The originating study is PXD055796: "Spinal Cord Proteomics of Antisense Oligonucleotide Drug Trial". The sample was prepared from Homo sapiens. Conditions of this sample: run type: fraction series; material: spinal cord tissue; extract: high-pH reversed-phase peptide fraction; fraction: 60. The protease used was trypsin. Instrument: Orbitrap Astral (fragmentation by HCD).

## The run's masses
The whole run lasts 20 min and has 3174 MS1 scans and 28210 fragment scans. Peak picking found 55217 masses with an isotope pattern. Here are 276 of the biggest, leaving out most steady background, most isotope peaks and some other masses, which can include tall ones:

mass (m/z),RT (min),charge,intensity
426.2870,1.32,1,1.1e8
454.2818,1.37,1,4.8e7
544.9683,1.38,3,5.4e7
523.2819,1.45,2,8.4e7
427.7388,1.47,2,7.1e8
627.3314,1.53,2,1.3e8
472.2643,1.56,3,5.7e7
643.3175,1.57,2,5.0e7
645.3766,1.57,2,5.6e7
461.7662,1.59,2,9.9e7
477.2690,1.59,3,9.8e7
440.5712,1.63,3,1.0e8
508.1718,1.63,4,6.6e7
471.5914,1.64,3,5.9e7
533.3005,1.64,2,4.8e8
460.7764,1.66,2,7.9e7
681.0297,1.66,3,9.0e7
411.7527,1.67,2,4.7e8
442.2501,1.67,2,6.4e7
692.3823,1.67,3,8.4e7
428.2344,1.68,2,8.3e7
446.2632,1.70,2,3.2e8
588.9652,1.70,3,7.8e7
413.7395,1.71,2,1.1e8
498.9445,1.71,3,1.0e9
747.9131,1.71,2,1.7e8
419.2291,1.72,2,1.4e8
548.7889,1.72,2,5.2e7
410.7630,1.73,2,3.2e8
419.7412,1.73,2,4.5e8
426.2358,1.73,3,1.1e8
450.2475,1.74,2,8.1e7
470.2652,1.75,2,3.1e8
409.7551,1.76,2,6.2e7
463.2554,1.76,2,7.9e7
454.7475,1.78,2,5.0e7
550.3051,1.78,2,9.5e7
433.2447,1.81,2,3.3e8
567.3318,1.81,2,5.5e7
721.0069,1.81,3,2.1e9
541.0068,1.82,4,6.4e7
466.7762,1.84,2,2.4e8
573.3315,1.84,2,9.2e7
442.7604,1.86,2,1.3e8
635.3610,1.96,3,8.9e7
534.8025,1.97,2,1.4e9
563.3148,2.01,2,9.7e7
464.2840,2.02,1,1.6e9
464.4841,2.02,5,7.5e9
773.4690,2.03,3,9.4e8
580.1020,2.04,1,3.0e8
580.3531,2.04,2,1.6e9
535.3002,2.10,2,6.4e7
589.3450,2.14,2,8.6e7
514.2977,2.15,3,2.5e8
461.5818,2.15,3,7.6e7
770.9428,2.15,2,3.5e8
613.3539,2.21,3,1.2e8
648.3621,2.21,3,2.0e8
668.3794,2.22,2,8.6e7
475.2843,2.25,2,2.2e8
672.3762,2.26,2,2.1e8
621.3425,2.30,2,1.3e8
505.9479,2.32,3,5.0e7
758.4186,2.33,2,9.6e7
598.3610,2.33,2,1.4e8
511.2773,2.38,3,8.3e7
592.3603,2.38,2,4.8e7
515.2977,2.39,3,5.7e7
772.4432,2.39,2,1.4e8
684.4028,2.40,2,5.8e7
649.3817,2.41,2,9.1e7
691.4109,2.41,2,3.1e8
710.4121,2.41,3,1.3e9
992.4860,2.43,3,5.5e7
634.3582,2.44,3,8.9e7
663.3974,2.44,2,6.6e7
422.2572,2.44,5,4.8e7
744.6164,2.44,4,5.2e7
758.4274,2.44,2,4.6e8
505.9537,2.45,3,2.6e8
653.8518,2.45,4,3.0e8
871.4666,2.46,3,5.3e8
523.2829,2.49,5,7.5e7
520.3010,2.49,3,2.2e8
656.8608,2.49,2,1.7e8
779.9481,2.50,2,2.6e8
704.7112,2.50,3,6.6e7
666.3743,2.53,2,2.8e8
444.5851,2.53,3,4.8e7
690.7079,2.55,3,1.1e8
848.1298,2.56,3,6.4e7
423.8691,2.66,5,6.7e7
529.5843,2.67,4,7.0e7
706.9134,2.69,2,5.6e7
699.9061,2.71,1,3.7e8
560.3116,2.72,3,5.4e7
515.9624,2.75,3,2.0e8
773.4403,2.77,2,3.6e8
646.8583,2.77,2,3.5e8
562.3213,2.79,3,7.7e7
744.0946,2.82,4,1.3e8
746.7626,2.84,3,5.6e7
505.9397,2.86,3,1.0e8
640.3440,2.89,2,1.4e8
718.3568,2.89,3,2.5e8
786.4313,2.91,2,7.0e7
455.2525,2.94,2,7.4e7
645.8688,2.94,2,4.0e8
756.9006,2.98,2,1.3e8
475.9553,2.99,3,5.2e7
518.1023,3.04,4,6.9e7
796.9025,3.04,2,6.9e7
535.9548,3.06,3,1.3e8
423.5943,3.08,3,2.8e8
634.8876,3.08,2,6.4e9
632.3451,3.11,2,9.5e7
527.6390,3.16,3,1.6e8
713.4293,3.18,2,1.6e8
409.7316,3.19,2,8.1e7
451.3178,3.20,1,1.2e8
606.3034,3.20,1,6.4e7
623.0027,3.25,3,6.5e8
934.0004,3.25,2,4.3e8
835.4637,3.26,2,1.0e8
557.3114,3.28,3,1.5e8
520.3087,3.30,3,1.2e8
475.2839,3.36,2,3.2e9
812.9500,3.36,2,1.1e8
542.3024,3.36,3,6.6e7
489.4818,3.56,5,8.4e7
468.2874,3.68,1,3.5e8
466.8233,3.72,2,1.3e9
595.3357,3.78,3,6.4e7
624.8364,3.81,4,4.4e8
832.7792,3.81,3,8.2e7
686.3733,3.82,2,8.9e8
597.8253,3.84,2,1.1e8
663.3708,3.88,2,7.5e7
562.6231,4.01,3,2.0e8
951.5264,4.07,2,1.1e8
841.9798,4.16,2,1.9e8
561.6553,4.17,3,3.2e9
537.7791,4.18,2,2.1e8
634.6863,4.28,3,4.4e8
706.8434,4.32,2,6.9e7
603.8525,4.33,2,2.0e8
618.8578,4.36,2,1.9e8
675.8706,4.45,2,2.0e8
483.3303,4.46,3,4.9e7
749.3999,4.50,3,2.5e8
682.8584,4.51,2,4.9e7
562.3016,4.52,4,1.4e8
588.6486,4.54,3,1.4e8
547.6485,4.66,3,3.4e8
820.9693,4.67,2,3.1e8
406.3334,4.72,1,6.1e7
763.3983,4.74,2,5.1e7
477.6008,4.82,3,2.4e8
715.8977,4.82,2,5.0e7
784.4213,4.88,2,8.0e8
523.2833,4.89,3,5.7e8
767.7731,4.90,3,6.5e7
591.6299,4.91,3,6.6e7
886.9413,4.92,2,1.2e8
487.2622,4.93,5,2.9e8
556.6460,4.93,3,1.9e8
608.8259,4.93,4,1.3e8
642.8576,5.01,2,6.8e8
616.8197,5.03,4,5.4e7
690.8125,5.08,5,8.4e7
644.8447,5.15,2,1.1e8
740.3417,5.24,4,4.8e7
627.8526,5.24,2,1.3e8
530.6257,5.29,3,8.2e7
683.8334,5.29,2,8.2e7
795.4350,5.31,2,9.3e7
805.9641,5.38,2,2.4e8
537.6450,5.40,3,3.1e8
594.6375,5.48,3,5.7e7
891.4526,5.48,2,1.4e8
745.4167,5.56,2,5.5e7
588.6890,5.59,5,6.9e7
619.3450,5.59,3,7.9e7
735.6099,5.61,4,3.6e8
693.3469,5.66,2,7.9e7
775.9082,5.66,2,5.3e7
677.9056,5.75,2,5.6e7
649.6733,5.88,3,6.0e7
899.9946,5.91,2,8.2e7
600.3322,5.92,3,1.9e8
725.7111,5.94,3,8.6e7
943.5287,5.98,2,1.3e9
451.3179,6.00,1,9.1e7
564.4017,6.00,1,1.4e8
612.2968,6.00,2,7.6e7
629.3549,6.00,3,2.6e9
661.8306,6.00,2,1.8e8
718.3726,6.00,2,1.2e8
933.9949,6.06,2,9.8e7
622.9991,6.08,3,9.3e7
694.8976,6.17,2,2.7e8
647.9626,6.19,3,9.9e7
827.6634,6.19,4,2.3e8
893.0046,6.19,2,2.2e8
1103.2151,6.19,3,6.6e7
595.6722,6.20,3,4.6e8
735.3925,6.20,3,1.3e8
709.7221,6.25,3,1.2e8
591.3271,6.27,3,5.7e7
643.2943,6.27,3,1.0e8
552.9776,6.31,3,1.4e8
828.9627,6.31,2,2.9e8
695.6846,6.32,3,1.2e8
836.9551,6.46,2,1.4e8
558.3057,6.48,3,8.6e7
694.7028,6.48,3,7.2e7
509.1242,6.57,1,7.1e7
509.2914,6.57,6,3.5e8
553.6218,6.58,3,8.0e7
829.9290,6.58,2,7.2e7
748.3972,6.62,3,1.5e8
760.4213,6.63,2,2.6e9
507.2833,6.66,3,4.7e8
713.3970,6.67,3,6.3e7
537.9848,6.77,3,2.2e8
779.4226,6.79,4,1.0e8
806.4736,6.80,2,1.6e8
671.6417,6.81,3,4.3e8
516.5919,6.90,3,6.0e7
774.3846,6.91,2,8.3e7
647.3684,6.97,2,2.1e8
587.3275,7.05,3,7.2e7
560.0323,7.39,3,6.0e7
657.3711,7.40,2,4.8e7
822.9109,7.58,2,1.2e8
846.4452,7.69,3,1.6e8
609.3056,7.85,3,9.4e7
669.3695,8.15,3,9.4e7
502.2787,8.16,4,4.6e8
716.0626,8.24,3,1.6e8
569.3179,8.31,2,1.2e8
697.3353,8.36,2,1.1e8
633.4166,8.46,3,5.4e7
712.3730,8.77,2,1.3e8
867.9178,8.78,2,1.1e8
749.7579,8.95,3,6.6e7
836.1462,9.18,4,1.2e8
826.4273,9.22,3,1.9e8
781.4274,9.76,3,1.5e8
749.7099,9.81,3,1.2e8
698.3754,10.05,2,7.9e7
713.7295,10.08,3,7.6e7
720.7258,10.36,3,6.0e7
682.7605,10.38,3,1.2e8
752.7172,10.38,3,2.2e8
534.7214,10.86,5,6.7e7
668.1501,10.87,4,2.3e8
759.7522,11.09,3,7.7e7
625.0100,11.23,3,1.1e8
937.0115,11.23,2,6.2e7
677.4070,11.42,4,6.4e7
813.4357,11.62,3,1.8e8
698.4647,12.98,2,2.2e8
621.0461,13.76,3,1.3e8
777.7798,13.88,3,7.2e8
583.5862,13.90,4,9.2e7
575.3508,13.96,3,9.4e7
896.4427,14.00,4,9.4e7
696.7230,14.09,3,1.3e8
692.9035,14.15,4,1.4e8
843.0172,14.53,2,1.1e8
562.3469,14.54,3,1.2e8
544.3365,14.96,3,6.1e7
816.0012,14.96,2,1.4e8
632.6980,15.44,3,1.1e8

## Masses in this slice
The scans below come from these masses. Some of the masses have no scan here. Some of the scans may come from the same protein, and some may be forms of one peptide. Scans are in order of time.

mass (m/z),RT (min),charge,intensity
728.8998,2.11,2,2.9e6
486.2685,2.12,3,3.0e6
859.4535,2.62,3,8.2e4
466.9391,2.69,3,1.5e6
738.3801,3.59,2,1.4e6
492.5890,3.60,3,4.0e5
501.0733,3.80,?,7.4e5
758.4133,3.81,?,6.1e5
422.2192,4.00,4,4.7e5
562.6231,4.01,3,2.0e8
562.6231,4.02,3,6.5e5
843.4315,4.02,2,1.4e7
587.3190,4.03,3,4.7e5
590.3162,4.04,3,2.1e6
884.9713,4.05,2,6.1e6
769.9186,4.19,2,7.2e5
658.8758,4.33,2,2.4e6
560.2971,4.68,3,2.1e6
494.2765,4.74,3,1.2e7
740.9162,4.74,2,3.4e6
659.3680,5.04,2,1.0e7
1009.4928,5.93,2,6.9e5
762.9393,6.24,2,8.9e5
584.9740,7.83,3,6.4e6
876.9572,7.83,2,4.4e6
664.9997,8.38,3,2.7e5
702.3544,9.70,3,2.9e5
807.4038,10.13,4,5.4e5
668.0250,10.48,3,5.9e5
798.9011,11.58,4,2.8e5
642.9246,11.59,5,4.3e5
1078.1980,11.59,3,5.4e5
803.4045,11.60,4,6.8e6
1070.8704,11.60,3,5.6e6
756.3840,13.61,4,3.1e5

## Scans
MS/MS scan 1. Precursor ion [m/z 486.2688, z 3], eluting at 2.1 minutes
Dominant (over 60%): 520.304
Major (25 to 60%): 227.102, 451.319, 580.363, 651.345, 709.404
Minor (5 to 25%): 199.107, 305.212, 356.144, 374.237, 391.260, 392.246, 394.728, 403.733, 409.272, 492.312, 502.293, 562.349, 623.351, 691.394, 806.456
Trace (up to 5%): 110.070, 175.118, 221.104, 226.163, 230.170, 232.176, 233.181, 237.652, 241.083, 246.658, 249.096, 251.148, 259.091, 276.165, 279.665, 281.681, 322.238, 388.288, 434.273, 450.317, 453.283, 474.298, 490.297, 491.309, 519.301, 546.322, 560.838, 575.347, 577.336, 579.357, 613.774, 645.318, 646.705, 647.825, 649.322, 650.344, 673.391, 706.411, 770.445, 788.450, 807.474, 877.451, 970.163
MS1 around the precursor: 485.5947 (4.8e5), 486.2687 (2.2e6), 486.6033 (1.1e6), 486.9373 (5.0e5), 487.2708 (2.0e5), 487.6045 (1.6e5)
What it could be:
1. (+304.21)-SQMPEEK(+304.21), 0.99
Identified fragments: 199.107 = int PE-CO, 226.163 = y1 2+, 227.102 = int PE, 241.083 = int EE-H2O, 259.091 = int EE, 281.681 = y2-H2O 2+, 305.212 = cleaved tag, 356.144 = int PEE, 392.246 = b1, 394.728 = y4-H2O 2+, 403.733 = y4 2+, 451.319 = y1, 492.312 = a2, 502.293 = b2-H2O, 520.304 = b2, 562.349 = y2-H2O, 580.363 = y2, 623.351 = a3, 651.345 = b3, 691.394 = y3-H2O, 709.404 = y3, 788.450 = y4-H2O, 806.456 = y4

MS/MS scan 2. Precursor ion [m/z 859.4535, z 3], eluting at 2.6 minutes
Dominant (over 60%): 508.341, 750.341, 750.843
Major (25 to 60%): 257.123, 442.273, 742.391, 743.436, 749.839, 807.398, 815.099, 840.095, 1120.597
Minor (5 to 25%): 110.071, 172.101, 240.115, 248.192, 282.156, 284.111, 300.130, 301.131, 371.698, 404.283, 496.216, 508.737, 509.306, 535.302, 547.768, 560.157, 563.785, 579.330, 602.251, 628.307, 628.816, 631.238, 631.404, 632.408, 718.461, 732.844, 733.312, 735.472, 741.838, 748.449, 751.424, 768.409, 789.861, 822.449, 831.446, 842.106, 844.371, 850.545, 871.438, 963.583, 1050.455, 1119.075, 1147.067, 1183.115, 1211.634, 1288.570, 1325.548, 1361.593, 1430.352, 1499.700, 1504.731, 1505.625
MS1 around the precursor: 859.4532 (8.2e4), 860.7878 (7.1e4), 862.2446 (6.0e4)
What it could be:
1. (+304.21)-HHYEQQQEDLARN(+0.98)LGK(+304.21) via the M+1 peak, 0.90
Identified fragments: 110.071 = imm(H), 371.698 = b3 2+, 442.273 = b1, 508.341 = y2, 579.330 = b2, 628.307 = b7 2+, 741.838 = b9-NH3 2+, 742.391 = b3, 750.341 = b9 2+, 750.843 = b9 2+ iso1, 871.438 = b4, 963.583 = y6, 1499.700 = b9

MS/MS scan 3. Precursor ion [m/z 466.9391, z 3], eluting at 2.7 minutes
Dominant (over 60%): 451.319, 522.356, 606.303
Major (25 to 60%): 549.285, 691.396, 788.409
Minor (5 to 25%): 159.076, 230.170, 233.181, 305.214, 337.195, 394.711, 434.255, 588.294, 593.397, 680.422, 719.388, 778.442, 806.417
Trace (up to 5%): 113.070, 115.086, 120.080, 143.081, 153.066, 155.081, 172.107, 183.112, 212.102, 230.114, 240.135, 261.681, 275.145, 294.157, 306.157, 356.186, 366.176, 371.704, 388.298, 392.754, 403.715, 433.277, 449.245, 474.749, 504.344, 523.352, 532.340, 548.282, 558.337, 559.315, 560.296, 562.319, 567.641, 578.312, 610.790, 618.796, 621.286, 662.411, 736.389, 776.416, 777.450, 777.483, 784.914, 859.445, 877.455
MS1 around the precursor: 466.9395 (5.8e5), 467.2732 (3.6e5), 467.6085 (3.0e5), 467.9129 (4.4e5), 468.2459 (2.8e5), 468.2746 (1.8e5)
What it could be:
1. (+304.21)-EDGISAAK(+304.21), 0.99
Identified fragments: 115.086 = int AA-CO, 143.081 = int AA, 159.076 = int SA, 212.102 = int SAA-H2O, 230.114 = int SAA, 261.681 = y2 2+, 305.214 = cleaved tag, 434.255 = b1, 451.319 = y1, 504.344 = y2-H2O, 522.356 = y2, 549.285 = b2, 578.312 = a3, 588.294 = b3-H2O, 593.397 = y3, 606.303 = b3, 662.411 = y4-H2O, 680.422 = y4, 691.396 = a4, 719.388 = b4, 788.409 = b5-H2O, 806.417 = b5, 859.445 = b6-H2O, 877.455 = b6

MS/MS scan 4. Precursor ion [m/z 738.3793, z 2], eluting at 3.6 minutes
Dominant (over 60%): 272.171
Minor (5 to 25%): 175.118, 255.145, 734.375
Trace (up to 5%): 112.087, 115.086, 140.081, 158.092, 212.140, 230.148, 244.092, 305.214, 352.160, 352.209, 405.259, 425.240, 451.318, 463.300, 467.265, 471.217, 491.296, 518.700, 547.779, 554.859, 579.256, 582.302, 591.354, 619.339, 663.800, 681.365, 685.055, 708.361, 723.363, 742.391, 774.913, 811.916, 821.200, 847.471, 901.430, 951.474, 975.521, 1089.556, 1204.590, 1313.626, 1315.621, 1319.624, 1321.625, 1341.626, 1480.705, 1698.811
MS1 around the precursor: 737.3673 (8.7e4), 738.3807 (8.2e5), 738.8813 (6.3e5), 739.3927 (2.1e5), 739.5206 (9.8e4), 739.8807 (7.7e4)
What it could be:
1. (+304.21)-WQDIQNDPR, 0.99
Identified fragments: 112.087 = imm(R-NH3), 158.092 = y1-NH3, 175.118 = y1, 244.092 = int QD, 255.145 = y2-NH3, 272.171 = y2, 305.214 = cleaved tag, 463.300 = a1, 471.217 = int DIQN, 491.296 = b1, 591.354 = a2, 734.375 = b3, 742.391 = y6, 847.471 = b4, 975.521 = b5, 1089.556 = b6, 1204.590 = b7

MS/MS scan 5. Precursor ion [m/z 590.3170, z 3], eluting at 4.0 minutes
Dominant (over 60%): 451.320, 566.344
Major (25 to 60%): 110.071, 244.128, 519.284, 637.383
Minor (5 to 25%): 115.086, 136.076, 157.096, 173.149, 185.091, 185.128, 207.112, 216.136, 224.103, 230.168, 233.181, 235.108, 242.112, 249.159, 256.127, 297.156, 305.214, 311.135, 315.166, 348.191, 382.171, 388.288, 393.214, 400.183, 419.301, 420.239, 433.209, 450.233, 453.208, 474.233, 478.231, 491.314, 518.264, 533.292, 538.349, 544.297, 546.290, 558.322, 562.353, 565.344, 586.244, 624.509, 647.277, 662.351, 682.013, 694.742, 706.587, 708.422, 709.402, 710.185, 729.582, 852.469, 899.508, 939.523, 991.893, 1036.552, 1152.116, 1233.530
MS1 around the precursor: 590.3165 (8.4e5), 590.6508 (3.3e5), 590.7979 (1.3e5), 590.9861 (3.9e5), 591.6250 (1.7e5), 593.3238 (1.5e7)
What it could be:
1. SGVAYIAAPSGSAADK(+304.21), 0.99
Identified fragments: 136.076 = imm(Y), 157.096 = int GV, 185.091 = int PS, 185.128 = int IA, 207.112 = int AY-CO, 216.136 = a3, 224.103 = int PSG-H2O, 235.108 = int AY, 242.112 = int PSG, 244.128 = b3, 256.127 = int APS, 297.156 = b4-H2O, 305.214 = cleaved tag, 315.166 = b4, 348.191 = int AYI, 400.183 = int PSGSA, 450.233 = a5, 451.320 = y1, 478.231 = b5, 566.344 = y2, 637.383 = y3, 662.351 = b7, 708.422 = y4, 852.469 = y6, 939.523 = y7, 1036.552 = y8

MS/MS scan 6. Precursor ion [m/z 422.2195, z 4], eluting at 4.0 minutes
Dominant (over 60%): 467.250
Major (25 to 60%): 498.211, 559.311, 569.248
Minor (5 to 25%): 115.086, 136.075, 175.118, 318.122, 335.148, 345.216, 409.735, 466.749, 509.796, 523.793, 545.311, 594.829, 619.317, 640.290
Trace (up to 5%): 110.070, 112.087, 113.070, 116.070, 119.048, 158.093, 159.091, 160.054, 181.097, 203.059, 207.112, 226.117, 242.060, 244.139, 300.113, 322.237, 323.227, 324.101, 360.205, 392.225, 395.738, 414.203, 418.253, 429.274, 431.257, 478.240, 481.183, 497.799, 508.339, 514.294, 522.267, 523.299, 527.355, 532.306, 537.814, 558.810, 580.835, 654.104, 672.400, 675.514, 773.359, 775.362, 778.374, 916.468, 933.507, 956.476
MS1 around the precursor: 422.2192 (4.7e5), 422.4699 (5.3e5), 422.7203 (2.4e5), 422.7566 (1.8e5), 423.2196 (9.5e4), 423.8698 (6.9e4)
What it could be:
1. (+304.21)-RLDEDLAAYC(+57.02)R, 0.99
Identified fragments: 112.087 = imm(R-NH3), 136.075 = imm(Y), 158.093 = y1-NH3, 175.118 = y1, 318.122 = y2-NH3, 324.101 = int YC(+57.02), 335.148 = y2, 345.216 = b3 2+, 409.735 = b4 2+, 467.250 = b5 2+, 481.183 = y3-NH3, 498.211 = y3, 523.793 = b6 2+, 559.311 = b7 2+, 569.248 = y4, 594.829 = b8 2+, 640.290 = y5, 672.400 = b3-NH3, 916.468 = b5-NH3

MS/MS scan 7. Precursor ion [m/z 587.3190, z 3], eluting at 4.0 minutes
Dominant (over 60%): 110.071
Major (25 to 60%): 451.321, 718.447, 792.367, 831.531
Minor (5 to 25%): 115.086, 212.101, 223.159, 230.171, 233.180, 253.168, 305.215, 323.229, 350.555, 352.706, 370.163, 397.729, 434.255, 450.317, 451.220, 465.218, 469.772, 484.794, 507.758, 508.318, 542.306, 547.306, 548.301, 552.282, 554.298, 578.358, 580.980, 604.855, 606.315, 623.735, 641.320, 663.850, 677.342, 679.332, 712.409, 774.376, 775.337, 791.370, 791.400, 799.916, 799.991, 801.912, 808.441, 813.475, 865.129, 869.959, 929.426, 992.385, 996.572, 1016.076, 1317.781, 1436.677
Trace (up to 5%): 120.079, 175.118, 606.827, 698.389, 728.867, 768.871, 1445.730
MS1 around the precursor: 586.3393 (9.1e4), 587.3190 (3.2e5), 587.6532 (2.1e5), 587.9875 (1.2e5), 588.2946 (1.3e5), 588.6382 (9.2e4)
What it could be:
1. (+304.21)-ENEDHLN(-17.03)GLK(+304.21), 0.70
Identified fragments: 110.071 = imm(H), 305.215 = cleaved tag, 434.255 = b1, 451.321 = y1, 465.218 = b5 2+, 484.794 = y6 2+, 542.306 = y7 2+, 548.301 = b2, 606.827 = y8 2+, 663.850 = y9 2+, 677.342 = b3, 718.447 = y4, 775.337 = b4-NH3, 792.367 = b4, 831.531 = y5, 929.426 = b5

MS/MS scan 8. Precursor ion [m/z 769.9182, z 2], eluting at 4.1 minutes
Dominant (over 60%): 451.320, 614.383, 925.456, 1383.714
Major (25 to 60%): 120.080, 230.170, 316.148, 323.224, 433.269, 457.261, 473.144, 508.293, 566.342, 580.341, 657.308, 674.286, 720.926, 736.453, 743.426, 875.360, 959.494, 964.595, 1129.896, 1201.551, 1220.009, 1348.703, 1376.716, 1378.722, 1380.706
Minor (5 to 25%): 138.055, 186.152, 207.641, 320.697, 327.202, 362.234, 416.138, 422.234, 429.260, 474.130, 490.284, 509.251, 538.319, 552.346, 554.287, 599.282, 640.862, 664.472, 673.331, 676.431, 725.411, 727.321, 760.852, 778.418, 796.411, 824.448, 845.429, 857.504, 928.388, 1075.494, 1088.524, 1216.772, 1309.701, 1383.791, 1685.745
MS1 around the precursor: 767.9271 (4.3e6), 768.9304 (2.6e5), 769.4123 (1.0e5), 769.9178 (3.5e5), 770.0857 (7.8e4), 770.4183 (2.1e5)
What it could be:
1. (+304.21)-GAFSEEYK(+304.21), 0.99
Identified fragments: 120.080 = imm(F), 362.234 = b1, 433.269 = b2, 451.320 = y1, 552.346 = a3, 580.341 = b3, 614.383 = y2, 725.411 = y3-H2O, 743.426 = y3, 796.411 = b5, 925.456 = b6, 959.494 = y5, 1088.524 = b7

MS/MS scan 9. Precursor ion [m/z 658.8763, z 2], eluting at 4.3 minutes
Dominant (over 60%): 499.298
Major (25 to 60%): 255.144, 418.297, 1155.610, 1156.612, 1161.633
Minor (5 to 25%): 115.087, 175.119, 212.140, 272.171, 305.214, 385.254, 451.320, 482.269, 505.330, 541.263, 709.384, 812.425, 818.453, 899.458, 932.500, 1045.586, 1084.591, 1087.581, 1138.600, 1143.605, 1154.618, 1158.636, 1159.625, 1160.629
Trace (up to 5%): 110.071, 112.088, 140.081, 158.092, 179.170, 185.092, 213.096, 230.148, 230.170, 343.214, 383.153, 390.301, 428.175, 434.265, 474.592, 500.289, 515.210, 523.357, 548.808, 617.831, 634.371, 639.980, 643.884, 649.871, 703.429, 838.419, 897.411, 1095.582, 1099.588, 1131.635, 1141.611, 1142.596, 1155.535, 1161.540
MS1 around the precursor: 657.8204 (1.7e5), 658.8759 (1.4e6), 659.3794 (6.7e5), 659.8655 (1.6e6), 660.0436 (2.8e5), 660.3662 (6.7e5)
What it could be:
1. (+304.21)-LSPTDNLPR, 0.99
Identified fragments: 112.088 = imm(R-NH3), 158.092 = y1-NH3, 175.119 = y1, 185.092 = int SP, 255.144 = y2-NH3, 272.171 = y2, 305.214 = cleaved tag, 385.254 = y3, 390.301 = a1, 418.297 = b1, 428.175 = int PTDN, 482.269 = y4-NH3, 499.298 = y4, 505.330 = b2, 541.263 = int PTDNL, 649.871 = prec-H2O 2+, 703.429 = b4, 812.425 = y7, 818.453 = b5, 899.458 = y8, 932.500 = b6, 1045.586 = b7

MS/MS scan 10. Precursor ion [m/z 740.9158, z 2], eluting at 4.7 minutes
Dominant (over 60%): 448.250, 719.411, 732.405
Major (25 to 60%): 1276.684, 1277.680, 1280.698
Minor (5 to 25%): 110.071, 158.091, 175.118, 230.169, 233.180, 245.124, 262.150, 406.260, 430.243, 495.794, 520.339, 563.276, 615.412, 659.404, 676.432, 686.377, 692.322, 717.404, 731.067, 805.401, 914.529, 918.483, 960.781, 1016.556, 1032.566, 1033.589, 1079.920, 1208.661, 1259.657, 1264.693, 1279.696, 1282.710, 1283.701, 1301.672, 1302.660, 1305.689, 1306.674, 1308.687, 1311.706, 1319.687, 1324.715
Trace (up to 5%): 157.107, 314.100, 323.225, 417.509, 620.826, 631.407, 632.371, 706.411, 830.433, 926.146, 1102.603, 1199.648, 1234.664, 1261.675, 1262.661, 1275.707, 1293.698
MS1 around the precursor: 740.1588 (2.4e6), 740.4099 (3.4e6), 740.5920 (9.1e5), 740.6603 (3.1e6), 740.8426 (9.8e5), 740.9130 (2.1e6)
What it could be:
1. (+304.21)-TR(+0.98)LLEDSVSR, 0.90
Identified fragments: 157.107 = y1-H2O, 158.091 = y1-NH3, 175.118 = y1, 245.124 = y2-NH3, 262.150 = y2, 406.260 = b1, 430.243 = y4-H2O, 448.250 = y4, 563.276 = y5, 659.404 = b3-NH3, 676.432 = b3, 692.322 = y6, 732.405 = prec-NH3 2+, 805.401 = y7, 918.483 = y8, 1016.556 = b6-NH3, 1033.589 = b6, 1102.603 = b7-H2O

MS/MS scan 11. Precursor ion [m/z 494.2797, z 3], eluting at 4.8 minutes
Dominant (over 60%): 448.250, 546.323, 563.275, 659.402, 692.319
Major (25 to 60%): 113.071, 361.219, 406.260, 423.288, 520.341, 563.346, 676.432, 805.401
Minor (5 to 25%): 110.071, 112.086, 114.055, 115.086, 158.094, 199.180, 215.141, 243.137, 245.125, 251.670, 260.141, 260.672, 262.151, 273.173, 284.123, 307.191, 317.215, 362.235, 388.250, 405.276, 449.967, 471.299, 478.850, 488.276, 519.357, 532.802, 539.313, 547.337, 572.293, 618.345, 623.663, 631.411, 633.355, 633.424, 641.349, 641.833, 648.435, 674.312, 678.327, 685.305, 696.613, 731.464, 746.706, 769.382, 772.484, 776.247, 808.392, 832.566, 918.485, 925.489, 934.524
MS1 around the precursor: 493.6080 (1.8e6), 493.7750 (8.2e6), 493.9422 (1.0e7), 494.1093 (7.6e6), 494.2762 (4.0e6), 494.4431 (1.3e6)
Same neutral mass as scan 10, at another charge and at about the same time. Shared peaks include scan 10's b1, b3, y2, y4, y5, y6, y7 and y8.
What it could be:
1. (+304.21)-TR(+0.98)LLEDSVSR, 0.90
Identified fragments: 112.086 = imm(R-NH3), 158.094 = y1-NH3, 245.125 = y2-NH3, 262.151 = y2, 273.173 = b2-H2O 2+, 361.219 = y3, 406.260 = b1, 448.250 = y4, 488.276 = prec-H2O 3+, 546.323 = b2-NH3, 563.275 = y5, 563.346 = b2, 648.435 = a3, 659.402 = b3-NH3, 674.312 = y6-H2O, 676.432 = b3, 692.319 = y6, 772.484 = b4-NH3, 805.401 = y7, 918.485 = y8

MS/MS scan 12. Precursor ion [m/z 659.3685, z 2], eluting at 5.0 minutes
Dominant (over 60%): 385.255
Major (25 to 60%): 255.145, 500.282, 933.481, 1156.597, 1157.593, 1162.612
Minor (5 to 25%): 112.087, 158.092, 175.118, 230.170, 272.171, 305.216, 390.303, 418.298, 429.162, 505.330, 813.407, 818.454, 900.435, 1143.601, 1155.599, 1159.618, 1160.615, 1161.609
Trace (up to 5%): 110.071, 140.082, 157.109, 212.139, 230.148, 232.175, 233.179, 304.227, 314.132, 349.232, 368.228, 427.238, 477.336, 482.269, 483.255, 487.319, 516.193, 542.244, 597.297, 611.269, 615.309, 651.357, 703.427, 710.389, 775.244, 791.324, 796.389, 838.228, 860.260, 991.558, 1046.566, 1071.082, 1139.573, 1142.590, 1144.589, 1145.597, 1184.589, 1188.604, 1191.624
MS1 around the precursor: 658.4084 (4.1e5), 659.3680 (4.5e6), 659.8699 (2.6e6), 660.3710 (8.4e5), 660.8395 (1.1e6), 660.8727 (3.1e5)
Relative to scan 9, the neutral mass is about 0.98 Da heavier. Shared peaks include scan 9's b1, b2, b4, b5, y1, y2 and y3. Moved by the same mass: that scan's b6 to 933.481, b7 to 1046.566, y4 to 500.282, y7 to 813.407, y8 to 900.435.
What it could be:
1. (+304.21)-LSPTDN(+0.98)LPR, 0.99
Identified fragments: 112.087 = imm(R-NH3), 157.109 = y1-H2O, 158.092 = y1-NH3, 175.118 = y1, 255.145 = y2-NH3, 272.171 = y2, 305.216 = cleaved tag, 314.132 = int PTD, 368.228 = y3-NH3, 385.255 = y3, 390.303 = a1, 418.298 = b1, 429.162 = int PTDN(+0.98), 477.336 = a2, 482.269 = y4-H2O, 483.255 = y4-NH3, 487.319 = b2-H2O, 500.282 = y4, 505.330 = b2, 542.244 = int PTDN(+0.98)L, 597.297 = y5-H2O, 615.309 = y5, 703.427 = b4, 796.389 = y7-NH3, 813.407 = y7, 818.454 = b5, 900.435 = y8, 933.481 = b6, 1046.566 = b7

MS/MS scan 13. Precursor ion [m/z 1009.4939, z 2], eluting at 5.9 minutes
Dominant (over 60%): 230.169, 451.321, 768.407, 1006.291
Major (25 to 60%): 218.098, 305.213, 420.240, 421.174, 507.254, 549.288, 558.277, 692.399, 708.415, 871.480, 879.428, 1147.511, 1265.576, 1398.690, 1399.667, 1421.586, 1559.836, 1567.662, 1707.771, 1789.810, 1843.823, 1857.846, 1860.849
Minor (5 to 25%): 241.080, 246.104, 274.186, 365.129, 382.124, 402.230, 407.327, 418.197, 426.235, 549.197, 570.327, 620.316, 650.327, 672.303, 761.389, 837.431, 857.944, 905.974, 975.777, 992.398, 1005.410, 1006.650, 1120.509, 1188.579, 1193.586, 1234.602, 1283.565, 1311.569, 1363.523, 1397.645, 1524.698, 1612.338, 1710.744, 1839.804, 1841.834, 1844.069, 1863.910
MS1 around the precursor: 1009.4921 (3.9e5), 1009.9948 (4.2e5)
What it could be:
1. (+304.21)-DEAFGC(+57.02)YYQEK(+304.21), 0.99
Identified fragments: 305.213 = cleaved tag, 365.129 = int FGC(+57.02), 420.240 = b1, 421.174 = int YQE, 451.321 = y1, 549.288 = b2, 620.316 = b3, 708.415 = y3, 871.480 = y4, 1147.511 = b7, 1398.690 = y8, 1421.586 = b9-NH3, 1567.662 = b10

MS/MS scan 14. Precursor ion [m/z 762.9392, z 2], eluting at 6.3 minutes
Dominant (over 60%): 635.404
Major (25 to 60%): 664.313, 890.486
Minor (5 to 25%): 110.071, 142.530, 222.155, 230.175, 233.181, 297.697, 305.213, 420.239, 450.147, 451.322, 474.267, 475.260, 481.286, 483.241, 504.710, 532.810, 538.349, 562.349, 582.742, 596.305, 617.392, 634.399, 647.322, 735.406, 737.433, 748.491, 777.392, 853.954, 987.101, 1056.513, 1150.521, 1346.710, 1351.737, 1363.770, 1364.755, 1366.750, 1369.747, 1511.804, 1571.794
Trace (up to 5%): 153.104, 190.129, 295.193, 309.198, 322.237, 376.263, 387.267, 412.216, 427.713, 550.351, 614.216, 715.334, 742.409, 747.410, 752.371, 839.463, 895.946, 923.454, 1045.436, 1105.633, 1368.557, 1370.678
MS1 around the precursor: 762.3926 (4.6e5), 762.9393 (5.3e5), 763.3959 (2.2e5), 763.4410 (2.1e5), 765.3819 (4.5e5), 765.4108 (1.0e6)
What it could be:
1. (+304.21)-DEDLLPSK(+304.21), 0.99
Identified fragments: 305.213 = cleaved tag, 420.239 = b1, 451.322 = y1, 538.349 = y2, 617.392 = y3-H2O, 635.404 = y3, 664.313 = b3, 748.491 = y4, 777.392 = b4, 890.486 = b5, 1105.633 = y7

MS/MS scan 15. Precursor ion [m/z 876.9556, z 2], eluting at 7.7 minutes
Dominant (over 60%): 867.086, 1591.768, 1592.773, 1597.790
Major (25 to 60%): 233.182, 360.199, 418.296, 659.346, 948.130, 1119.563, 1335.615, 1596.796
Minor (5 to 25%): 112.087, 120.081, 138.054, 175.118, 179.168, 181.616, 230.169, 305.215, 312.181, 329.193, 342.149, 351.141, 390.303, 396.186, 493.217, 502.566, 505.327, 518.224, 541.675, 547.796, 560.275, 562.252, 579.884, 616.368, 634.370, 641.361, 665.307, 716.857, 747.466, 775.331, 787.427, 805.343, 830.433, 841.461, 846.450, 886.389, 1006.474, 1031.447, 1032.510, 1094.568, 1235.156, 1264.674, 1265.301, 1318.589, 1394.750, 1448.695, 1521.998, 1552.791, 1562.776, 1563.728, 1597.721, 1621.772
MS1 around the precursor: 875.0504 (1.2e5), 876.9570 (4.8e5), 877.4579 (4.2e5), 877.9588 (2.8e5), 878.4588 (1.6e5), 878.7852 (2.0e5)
What it could be:
1. (+304.21)-ISEISMEVAEQGR, 0.99
Identified fragments: 112.087 = imm(R-NH3), 175.118 = y1, 305.215 = cleaved tag, 360.199 = y3, 390.303 = a1, 418.296 = b1, 505.327 = b2, 560.275 = y5, 616.368 = b3-H2O, 634.370 = b3, 659.346 = y6, 1094.568 = b7, 1264.674 = b9, 1318.589 = y12-NH3, 1335.615 = y12

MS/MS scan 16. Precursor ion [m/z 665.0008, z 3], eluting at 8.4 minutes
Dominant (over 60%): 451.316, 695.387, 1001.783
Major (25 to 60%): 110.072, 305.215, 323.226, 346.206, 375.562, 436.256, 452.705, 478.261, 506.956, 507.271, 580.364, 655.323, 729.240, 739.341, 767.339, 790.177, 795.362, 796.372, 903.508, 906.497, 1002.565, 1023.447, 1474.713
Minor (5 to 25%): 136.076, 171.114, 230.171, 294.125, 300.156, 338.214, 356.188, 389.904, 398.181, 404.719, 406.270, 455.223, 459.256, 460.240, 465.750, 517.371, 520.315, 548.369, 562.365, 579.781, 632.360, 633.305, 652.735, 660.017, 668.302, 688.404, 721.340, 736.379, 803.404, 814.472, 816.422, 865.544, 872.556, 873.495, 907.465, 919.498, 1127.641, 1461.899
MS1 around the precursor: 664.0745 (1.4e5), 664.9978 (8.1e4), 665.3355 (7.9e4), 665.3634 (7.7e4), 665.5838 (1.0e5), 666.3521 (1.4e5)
What it could be:
1. (+304.21)-MDGMGIEM(+15.99)IDEK(+304.21), 0.99
Identified fragments: 300.156 = int GIE, 305.215 = cleaved tag, 436.256 = b1, 451.316 = y1, 478.261 = y5 2+, 580.364 = y2, 695.387 = y3, 721.340 = b4-H2O, 739.341 = b4, 796.372 = b5

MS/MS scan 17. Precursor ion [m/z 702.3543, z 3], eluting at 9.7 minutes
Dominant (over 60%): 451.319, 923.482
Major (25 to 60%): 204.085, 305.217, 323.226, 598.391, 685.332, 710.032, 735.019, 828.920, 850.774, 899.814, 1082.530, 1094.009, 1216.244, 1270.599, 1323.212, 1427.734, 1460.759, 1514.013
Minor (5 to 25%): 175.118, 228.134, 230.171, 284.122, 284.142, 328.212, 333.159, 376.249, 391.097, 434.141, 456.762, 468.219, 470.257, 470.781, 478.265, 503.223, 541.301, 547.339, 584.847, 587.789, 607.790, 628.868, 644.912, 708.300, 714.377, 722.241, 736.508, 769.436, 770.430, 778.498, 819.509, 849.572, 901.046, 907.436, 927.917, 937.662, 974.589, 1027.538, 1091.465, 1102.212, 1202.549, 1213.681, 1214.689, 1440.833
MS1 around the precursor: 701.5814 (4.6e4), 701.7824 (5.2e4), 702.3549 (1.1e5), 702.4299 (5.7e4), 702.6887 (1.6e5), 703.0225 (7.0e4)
What it could be:
1. LNLEAINYM(+15.99)AADGDFK(+304.21), 0.90
Identified fragments: 228.134 = b2, 305.217 = cleaved tag, 451.319 = y1, 470.257 = b4, 541.301 = b5, 587.789 = y8 2+, 598.391 = y2, 770.430 = y4, 1027.538 = y7

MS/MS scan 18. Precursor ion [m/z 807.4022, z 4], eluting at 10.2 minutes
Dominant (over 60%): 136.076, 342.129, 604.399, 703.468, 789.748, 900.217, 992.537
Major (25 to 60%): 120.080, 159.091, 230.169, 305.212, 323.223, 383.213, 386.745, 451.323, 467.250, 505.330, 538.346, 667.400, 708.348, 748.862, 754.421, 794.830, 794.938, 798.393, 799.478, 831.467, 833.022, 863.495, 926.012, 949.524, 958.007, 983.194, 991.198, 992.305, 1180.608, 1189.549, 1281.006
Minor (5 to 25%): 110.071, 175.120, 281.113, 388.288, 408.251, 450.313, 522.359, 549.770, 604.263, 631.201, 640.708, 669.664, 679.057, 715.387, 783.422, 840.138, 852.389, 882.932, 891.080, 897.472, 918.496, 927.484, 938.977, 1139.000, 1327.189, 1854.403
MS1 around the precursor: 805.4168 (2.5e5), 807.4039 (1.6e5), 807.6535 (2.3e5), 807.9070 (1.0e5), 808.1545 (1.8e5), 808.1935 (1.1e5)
What it could be:
1. (+304.21)-VTVVC(+57.02)EPEDYVVVSTEM(+15.99)QSSESK(+304.21), 0.90
Identified fragments: 136.076 = imm(Y), 305.212 = cleaved tag, 342.129 = int PED, 451.323 = y1, 505.330 = b2, 538.346 = y2, 549.770 = y7-H2O 2+, 604.263 = int PEDYV, 604.399 = b3, 667.400 = y3, 703.468 = b4, 754.421 = y4, 863.495 = b5, 992.537 = b6

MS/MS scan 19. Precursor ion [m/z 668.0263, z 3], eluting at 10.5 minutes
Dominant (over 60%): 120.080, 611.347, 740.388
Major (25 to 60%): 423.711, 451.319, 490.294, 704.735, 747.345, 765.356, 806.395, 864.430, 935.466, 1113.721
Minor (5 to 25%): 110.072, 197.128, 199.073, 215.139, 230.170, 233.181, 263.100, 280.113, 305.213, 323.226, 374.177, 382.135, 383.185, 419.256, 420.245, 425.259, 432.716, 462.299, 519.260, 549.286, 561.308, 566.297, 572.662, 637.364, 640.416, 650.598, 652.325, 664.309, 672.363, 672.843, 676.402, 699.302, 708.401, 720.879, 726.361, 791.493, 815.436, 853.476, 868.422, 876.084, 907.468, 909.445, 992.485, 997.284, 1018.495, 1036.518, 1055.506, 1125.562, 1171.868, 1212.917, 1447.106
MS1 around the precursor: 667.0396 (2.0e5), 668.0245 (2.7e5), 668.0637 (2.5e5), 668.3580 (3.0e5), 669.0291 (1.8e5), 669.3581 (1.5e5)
What it could be:
1. (+304.21)-DEDTVATLLEC(+57.02)K(+304.21), 0.99
Identified fragments: 305.213 = cleaved tag, 420.245 = b1, 451.319 = y1, 549.286 = b2, 561.308 = y7-NH3 2+, 611.347 = y2, 664.309 = b3, 740.388 = y3, 747.345 = b4-H2O, 765.356 = b4, 853.476 = y4, 864.430 = b5, 907.468 = a6, 935.466 = b6, 1018.495 = b7-H2O, 1036.518 = b7

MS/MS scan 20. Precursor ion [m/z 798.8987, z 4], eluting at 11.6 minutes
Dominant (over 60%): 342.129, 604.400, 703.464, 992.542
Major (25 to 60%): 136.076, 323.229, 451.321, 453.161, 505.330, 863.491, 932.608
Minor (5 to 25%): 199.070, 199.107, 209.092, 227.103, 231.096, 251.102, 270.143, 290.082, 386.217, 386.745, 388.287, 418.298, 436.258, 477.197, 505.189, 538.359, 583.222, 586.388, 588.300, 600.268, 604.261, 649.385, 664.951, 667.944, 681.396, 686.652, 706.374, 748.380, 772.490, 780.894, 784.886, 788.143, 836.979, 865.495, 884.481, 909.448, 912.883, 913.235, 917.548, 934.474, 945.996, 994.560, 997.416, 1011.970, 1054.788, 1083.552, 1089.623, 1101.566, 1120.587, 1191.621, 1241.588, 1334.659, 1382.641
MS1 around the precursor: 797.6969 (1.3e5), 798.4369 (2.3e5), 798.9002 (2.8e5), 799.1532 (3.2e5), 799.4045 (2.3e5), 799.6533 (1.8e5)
What it could be:
1. (+304.21)-VTVVC(+57.02)EPEDYVVVSTEMQSSE(-18.01)SK(+304.21), 0.15
2. (+304.21)-VTVVC(+57.02)EPEDYVVVSTEMQS(-18.01)SESK(+304.21), 0.10
3. (+304.21)-VTVVC(+57.02)EPEDYVVVSTEMQSS(-18.01)ESK(+304.21), 0.10
Identified fragments (best match): 136.076 = imm(Y), 342.129 = int PED, 451.321 = y1, 505.330 = b2, 538.359 = y2, 586.388 = b3-H2O, 604.261 = int PEDYV, 604.400 = b3, 649.385 = y3, 703.464 = b4, 863.491 = b5, 934.474 = y6-NH3, 992.542 = b6, 1382.641 = y10-NH3

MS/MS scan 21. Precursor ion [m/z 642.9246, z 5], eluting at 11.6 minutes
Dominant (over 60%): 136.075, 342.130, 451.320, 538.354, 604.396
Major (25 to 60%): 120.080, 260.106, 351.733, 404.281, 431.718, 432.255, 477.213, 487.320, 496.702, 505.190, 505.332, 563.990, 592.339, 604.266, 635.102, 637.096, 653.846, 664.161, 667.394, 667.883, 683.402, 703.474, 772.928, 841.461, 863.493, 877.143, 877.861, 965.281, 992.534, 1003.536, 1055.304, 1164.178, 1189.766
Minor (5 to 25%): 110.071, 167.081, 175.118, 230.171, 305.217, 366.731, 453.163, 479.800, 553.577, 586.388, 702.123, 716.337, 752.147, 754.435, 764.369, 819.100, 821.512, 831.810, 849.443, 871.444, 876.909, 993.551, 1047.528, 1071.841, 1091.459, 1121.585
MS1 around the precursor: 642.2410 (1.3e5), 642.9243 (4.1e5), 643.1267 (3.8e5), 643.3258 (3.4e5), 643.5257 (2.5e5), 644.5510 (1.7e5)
Against scan 18, the neutral mass is about 15.99 Da lighter. The peaks in common include scan 18's b3, b4, b5, b6, y1, y2, y3 and y4.
What it could be:
1. (+304.21)-VTVVC(+57.02)EPEDYVVVSTEMQSSESK(+304.21), 0.99
Identified fragments: 136.075 = imm(Y), 305.217 = cleaved tag, 342.130 = int PED, 404.281 = b1, 451.320 = y1, 487.320 = b2-H2O, 505.190 = int PEDY, 505.332 = b2, 538.354 = y2, 586.388 = b3-H2O, 604.266 = int PEDYV, 604.396 = b3, 667.394 = y3, 703.474 = b4, 754.435 = y4, 841.461 = y5, 849.443 = y13-NH3 2+, 863.493 = b5, 992.534 = b6

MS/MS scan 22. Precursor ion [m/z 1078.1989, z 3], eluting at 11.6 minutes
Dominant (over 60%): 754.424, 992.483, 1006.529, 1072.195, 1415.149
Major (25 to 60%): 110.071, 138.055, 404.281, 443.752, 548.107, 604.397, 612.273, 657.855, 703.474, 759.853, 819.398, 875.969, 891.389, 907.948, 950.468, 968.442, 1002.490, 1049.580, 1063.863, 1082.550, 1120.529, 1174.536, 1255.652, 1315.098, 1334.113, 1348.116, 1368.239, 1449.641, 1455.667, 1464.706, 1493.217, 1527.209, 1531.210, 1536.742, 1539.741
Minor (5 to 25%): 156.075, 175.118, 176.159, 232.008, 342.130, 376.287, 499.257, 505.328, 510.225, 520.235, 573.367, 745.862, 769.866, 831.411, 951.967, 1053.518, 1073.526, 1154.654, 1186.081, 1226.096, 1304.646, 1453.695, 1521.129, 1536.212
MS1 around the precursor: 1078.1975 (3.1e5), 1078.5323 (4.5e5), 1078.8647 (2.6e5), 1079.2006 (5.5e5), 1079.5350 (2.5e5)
What it could be: unassigned

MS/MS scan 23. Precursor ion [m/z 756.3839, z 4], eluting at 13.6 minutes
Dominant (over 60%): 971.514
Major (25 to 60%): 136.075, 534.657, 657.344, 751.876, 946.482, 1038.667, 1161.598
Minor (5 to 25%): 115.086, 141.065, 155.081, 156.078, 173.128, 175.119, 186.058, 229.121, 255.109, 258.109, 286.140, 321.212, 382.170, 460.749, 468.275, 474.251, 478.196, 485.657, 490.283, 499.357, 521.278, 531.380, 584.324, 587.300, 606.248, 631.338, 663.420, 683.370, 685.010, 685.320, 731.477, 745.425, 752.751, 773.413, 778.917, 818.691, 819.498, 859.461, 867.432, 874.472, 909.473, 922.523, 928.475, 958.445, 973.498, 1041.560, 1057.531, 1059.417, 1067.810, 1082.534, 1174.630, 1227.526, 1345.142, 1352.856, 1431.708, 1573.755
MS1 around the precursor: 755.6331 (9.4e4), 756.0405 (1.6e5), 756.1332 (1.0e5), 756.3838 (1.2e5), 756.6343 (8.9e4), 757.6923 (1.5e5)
What it could be:
1. (+304.21)-YYLDSLDRIGAADYQ(+0.98)PTEQDILR via the M+2 peak, 0.80
2. (+304.21)-YYLDSLDRIGAADYQPTEQDILR via the M+3 peak, 0.05
Identified fragments (best match): 136.075 = imm(Y), 175.119 = y1, 258.109 = int AAD, 468.275 = b1, 631.338 = b2, 657.344 = b8-NH3 2+, 773.413 = y6, 859.461 = b4, 874.472 = y7, 928.475 = b5-H2O, 946.482 = b5, 971.514 = y8, 1041.560 = b6-H2O, 1082.534 = y9-H2O

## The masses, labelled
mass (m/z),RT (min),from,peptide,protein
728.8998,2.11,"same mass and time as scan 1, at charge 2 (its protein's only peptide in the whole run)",(+304.21)-SQMPEEK(+304.21),ATP2B2 (rests on one peptide)
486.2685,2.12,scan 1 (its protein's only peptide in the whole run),(+304.21)-SQMPEEK(+304.21),ATP2B2 (rests on one peptide)
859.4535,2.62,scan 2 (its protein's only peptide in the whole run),(+304.21)-HHYEQQQEDLARN(+0.98)LGK(+304.21) via the M+1 peak,CHD4 (or a close relative) (rests on one peptide)
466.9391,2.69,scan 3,(+304.21)-EDGISAAK(+304.21),GNAO1
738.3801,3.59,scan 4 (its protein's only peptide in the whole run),(+304.21)-WQDIQNDPR,CHD4 (or a close relative) (rests on one peptide)
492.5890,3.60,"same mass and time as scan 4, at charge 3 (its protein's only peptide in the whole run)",(+304.21)-WQDIQNDPR,CHD4 (or a close relative) (rests on one peptide)
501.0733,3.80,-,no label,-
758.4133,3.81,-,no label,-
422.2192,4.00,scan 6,(+304.21)-RLDEDLAAYC(+57.02)R,CNP
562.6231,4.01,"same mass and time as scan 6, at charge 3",(+304.21)-RLDEDLAAYC(+57.02)R,CNP
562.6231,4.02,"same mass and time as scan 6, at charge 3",(+304.21)-RLDEDLAAYC(+57.02)R,CNP
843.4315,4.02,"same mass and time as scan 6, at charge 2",(+304.21)-RLDEDLAAYC(+57.02)R,CNP
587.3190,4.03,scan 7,(+304.21)-ENEDHLN(-17.03)GLK(+304.21) (uncertain),"LAMA2, if the peptide is right"
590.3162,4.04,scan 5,SGVAYIAAPSGSAADK(+304.21),ATIC
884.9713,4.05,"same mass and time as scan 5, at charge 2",SGVAYIAAPSGSAADK(+304.21),ATIC
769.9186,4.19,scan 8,(+304.21)-GAFSEEYK(+304.21),CNP
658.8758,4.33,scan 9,(+304.21)-LSPTDNLPR,CNP
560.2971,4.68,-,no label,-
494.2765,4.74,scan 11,(+304.21)-TR(+0.98)LLEDSVSR,PALM
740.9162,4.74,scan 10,(+304.21)-TR(+0.98)LLEDSVSR,PALM
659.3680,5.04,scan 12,(+304.21)-LSPTDN(+0.98)LPR,CNP
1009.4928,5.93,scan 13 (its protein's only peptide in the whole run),(+304.21)-DEAFGC(+57.02)YYQEK(+304.21),STAT2 (rests on one peptide)
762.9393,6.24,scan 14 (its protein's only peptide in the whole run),(+304.21)-DEDLLPSK(+304.21),LCMT1 (rests on one peptide)
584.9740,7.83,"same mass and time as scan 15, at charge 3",(+304.21)-ISEISMEVAEQGR,LAMA2
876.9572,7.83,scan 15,(+304.21)-ISEISMEVAEQGR,LAMA2
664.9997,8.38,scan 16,(+304.21)-MDGMGIEM(+15.99)IDEK(+304.21),LAMA2
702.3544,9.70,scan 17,LNLEAINYM(+15.99)AADGDFK(+304.21),LGALS1
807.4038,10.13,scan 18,(+304.21)-VTVVC(+57.02)EPEDYVVVSTEM(+15.99)QSSESK(+304.21),ATIC
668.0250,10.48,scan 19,(+304.21)-DEDTVATLLEC(+57.02)K(+304.21),CNP
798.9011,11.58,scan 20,(+304.21)-VTVVC(+57.02)EPEDYVVVSTEMQSSE(-18.01)SK(+304.21) (only a guess),"ATIC, if the peptide is right"
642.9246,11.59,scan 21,(+304.21)-VTVVC(+57.02)EPEDYVVVSTEMQSSESK(+304.21),ATIC
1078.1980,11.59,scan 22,no label,-
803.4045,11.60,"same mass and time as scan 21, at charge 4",(+304.21)-VTVVC(+57.02)EPEDYVVVSTEMQSSESK(+304.21),ATIC
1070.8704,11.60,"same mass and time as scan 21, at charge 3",(+304.21)-VTVVC(+57.02)EPEDYVVVSTEMQSSESK(+304.21),ATIC
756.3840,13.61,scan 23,(+304.21)-YYLDSLDRIGAADYQ(+0.98)PTEQDILR via the M+2 peak (uncertain),GNAO1

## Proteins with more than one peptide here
- Scans 2 and 4: 2 peptides of Chromodomain-helicase-DNA-binding protein 4 (CHD4, Q14839). These scans cover residues 1320-1335 and 1749-1757 of its 1912 residues. Each could also come from a close relative.
- Scans 3 and 23: 2 peptides of Guanine nucleotide-binding protein G(o) subunit alpha (GNAO1, P09471). These scans cover residues 25-32 and 155-177 of its 354 residues.
- Scans 5, 18 and 21: 2 peptides of Bifunctional purine biosynthesis protein ATIC (ATIC, P31939). These scans cover residues 142-164 and 554-569 of its 592 residues. Scan 20 may belong here too.
- Scans 6, 8, 9, 12 and 19: 4 peptides of 2',3'-cyclic-nucleotide 3'-phosphodiesterase (CNP, P09543). These scans cover residues 39-50, 94-112 and 317-325 of its 421 residues.
- Scans 15 and 16: 2 peptides of Laminin subunit alpha-2 (LAMA2, P24043). These scans cover residues 1354-1366 and 2985-2996 of its 3122 residues. Scan 7 may belong here too.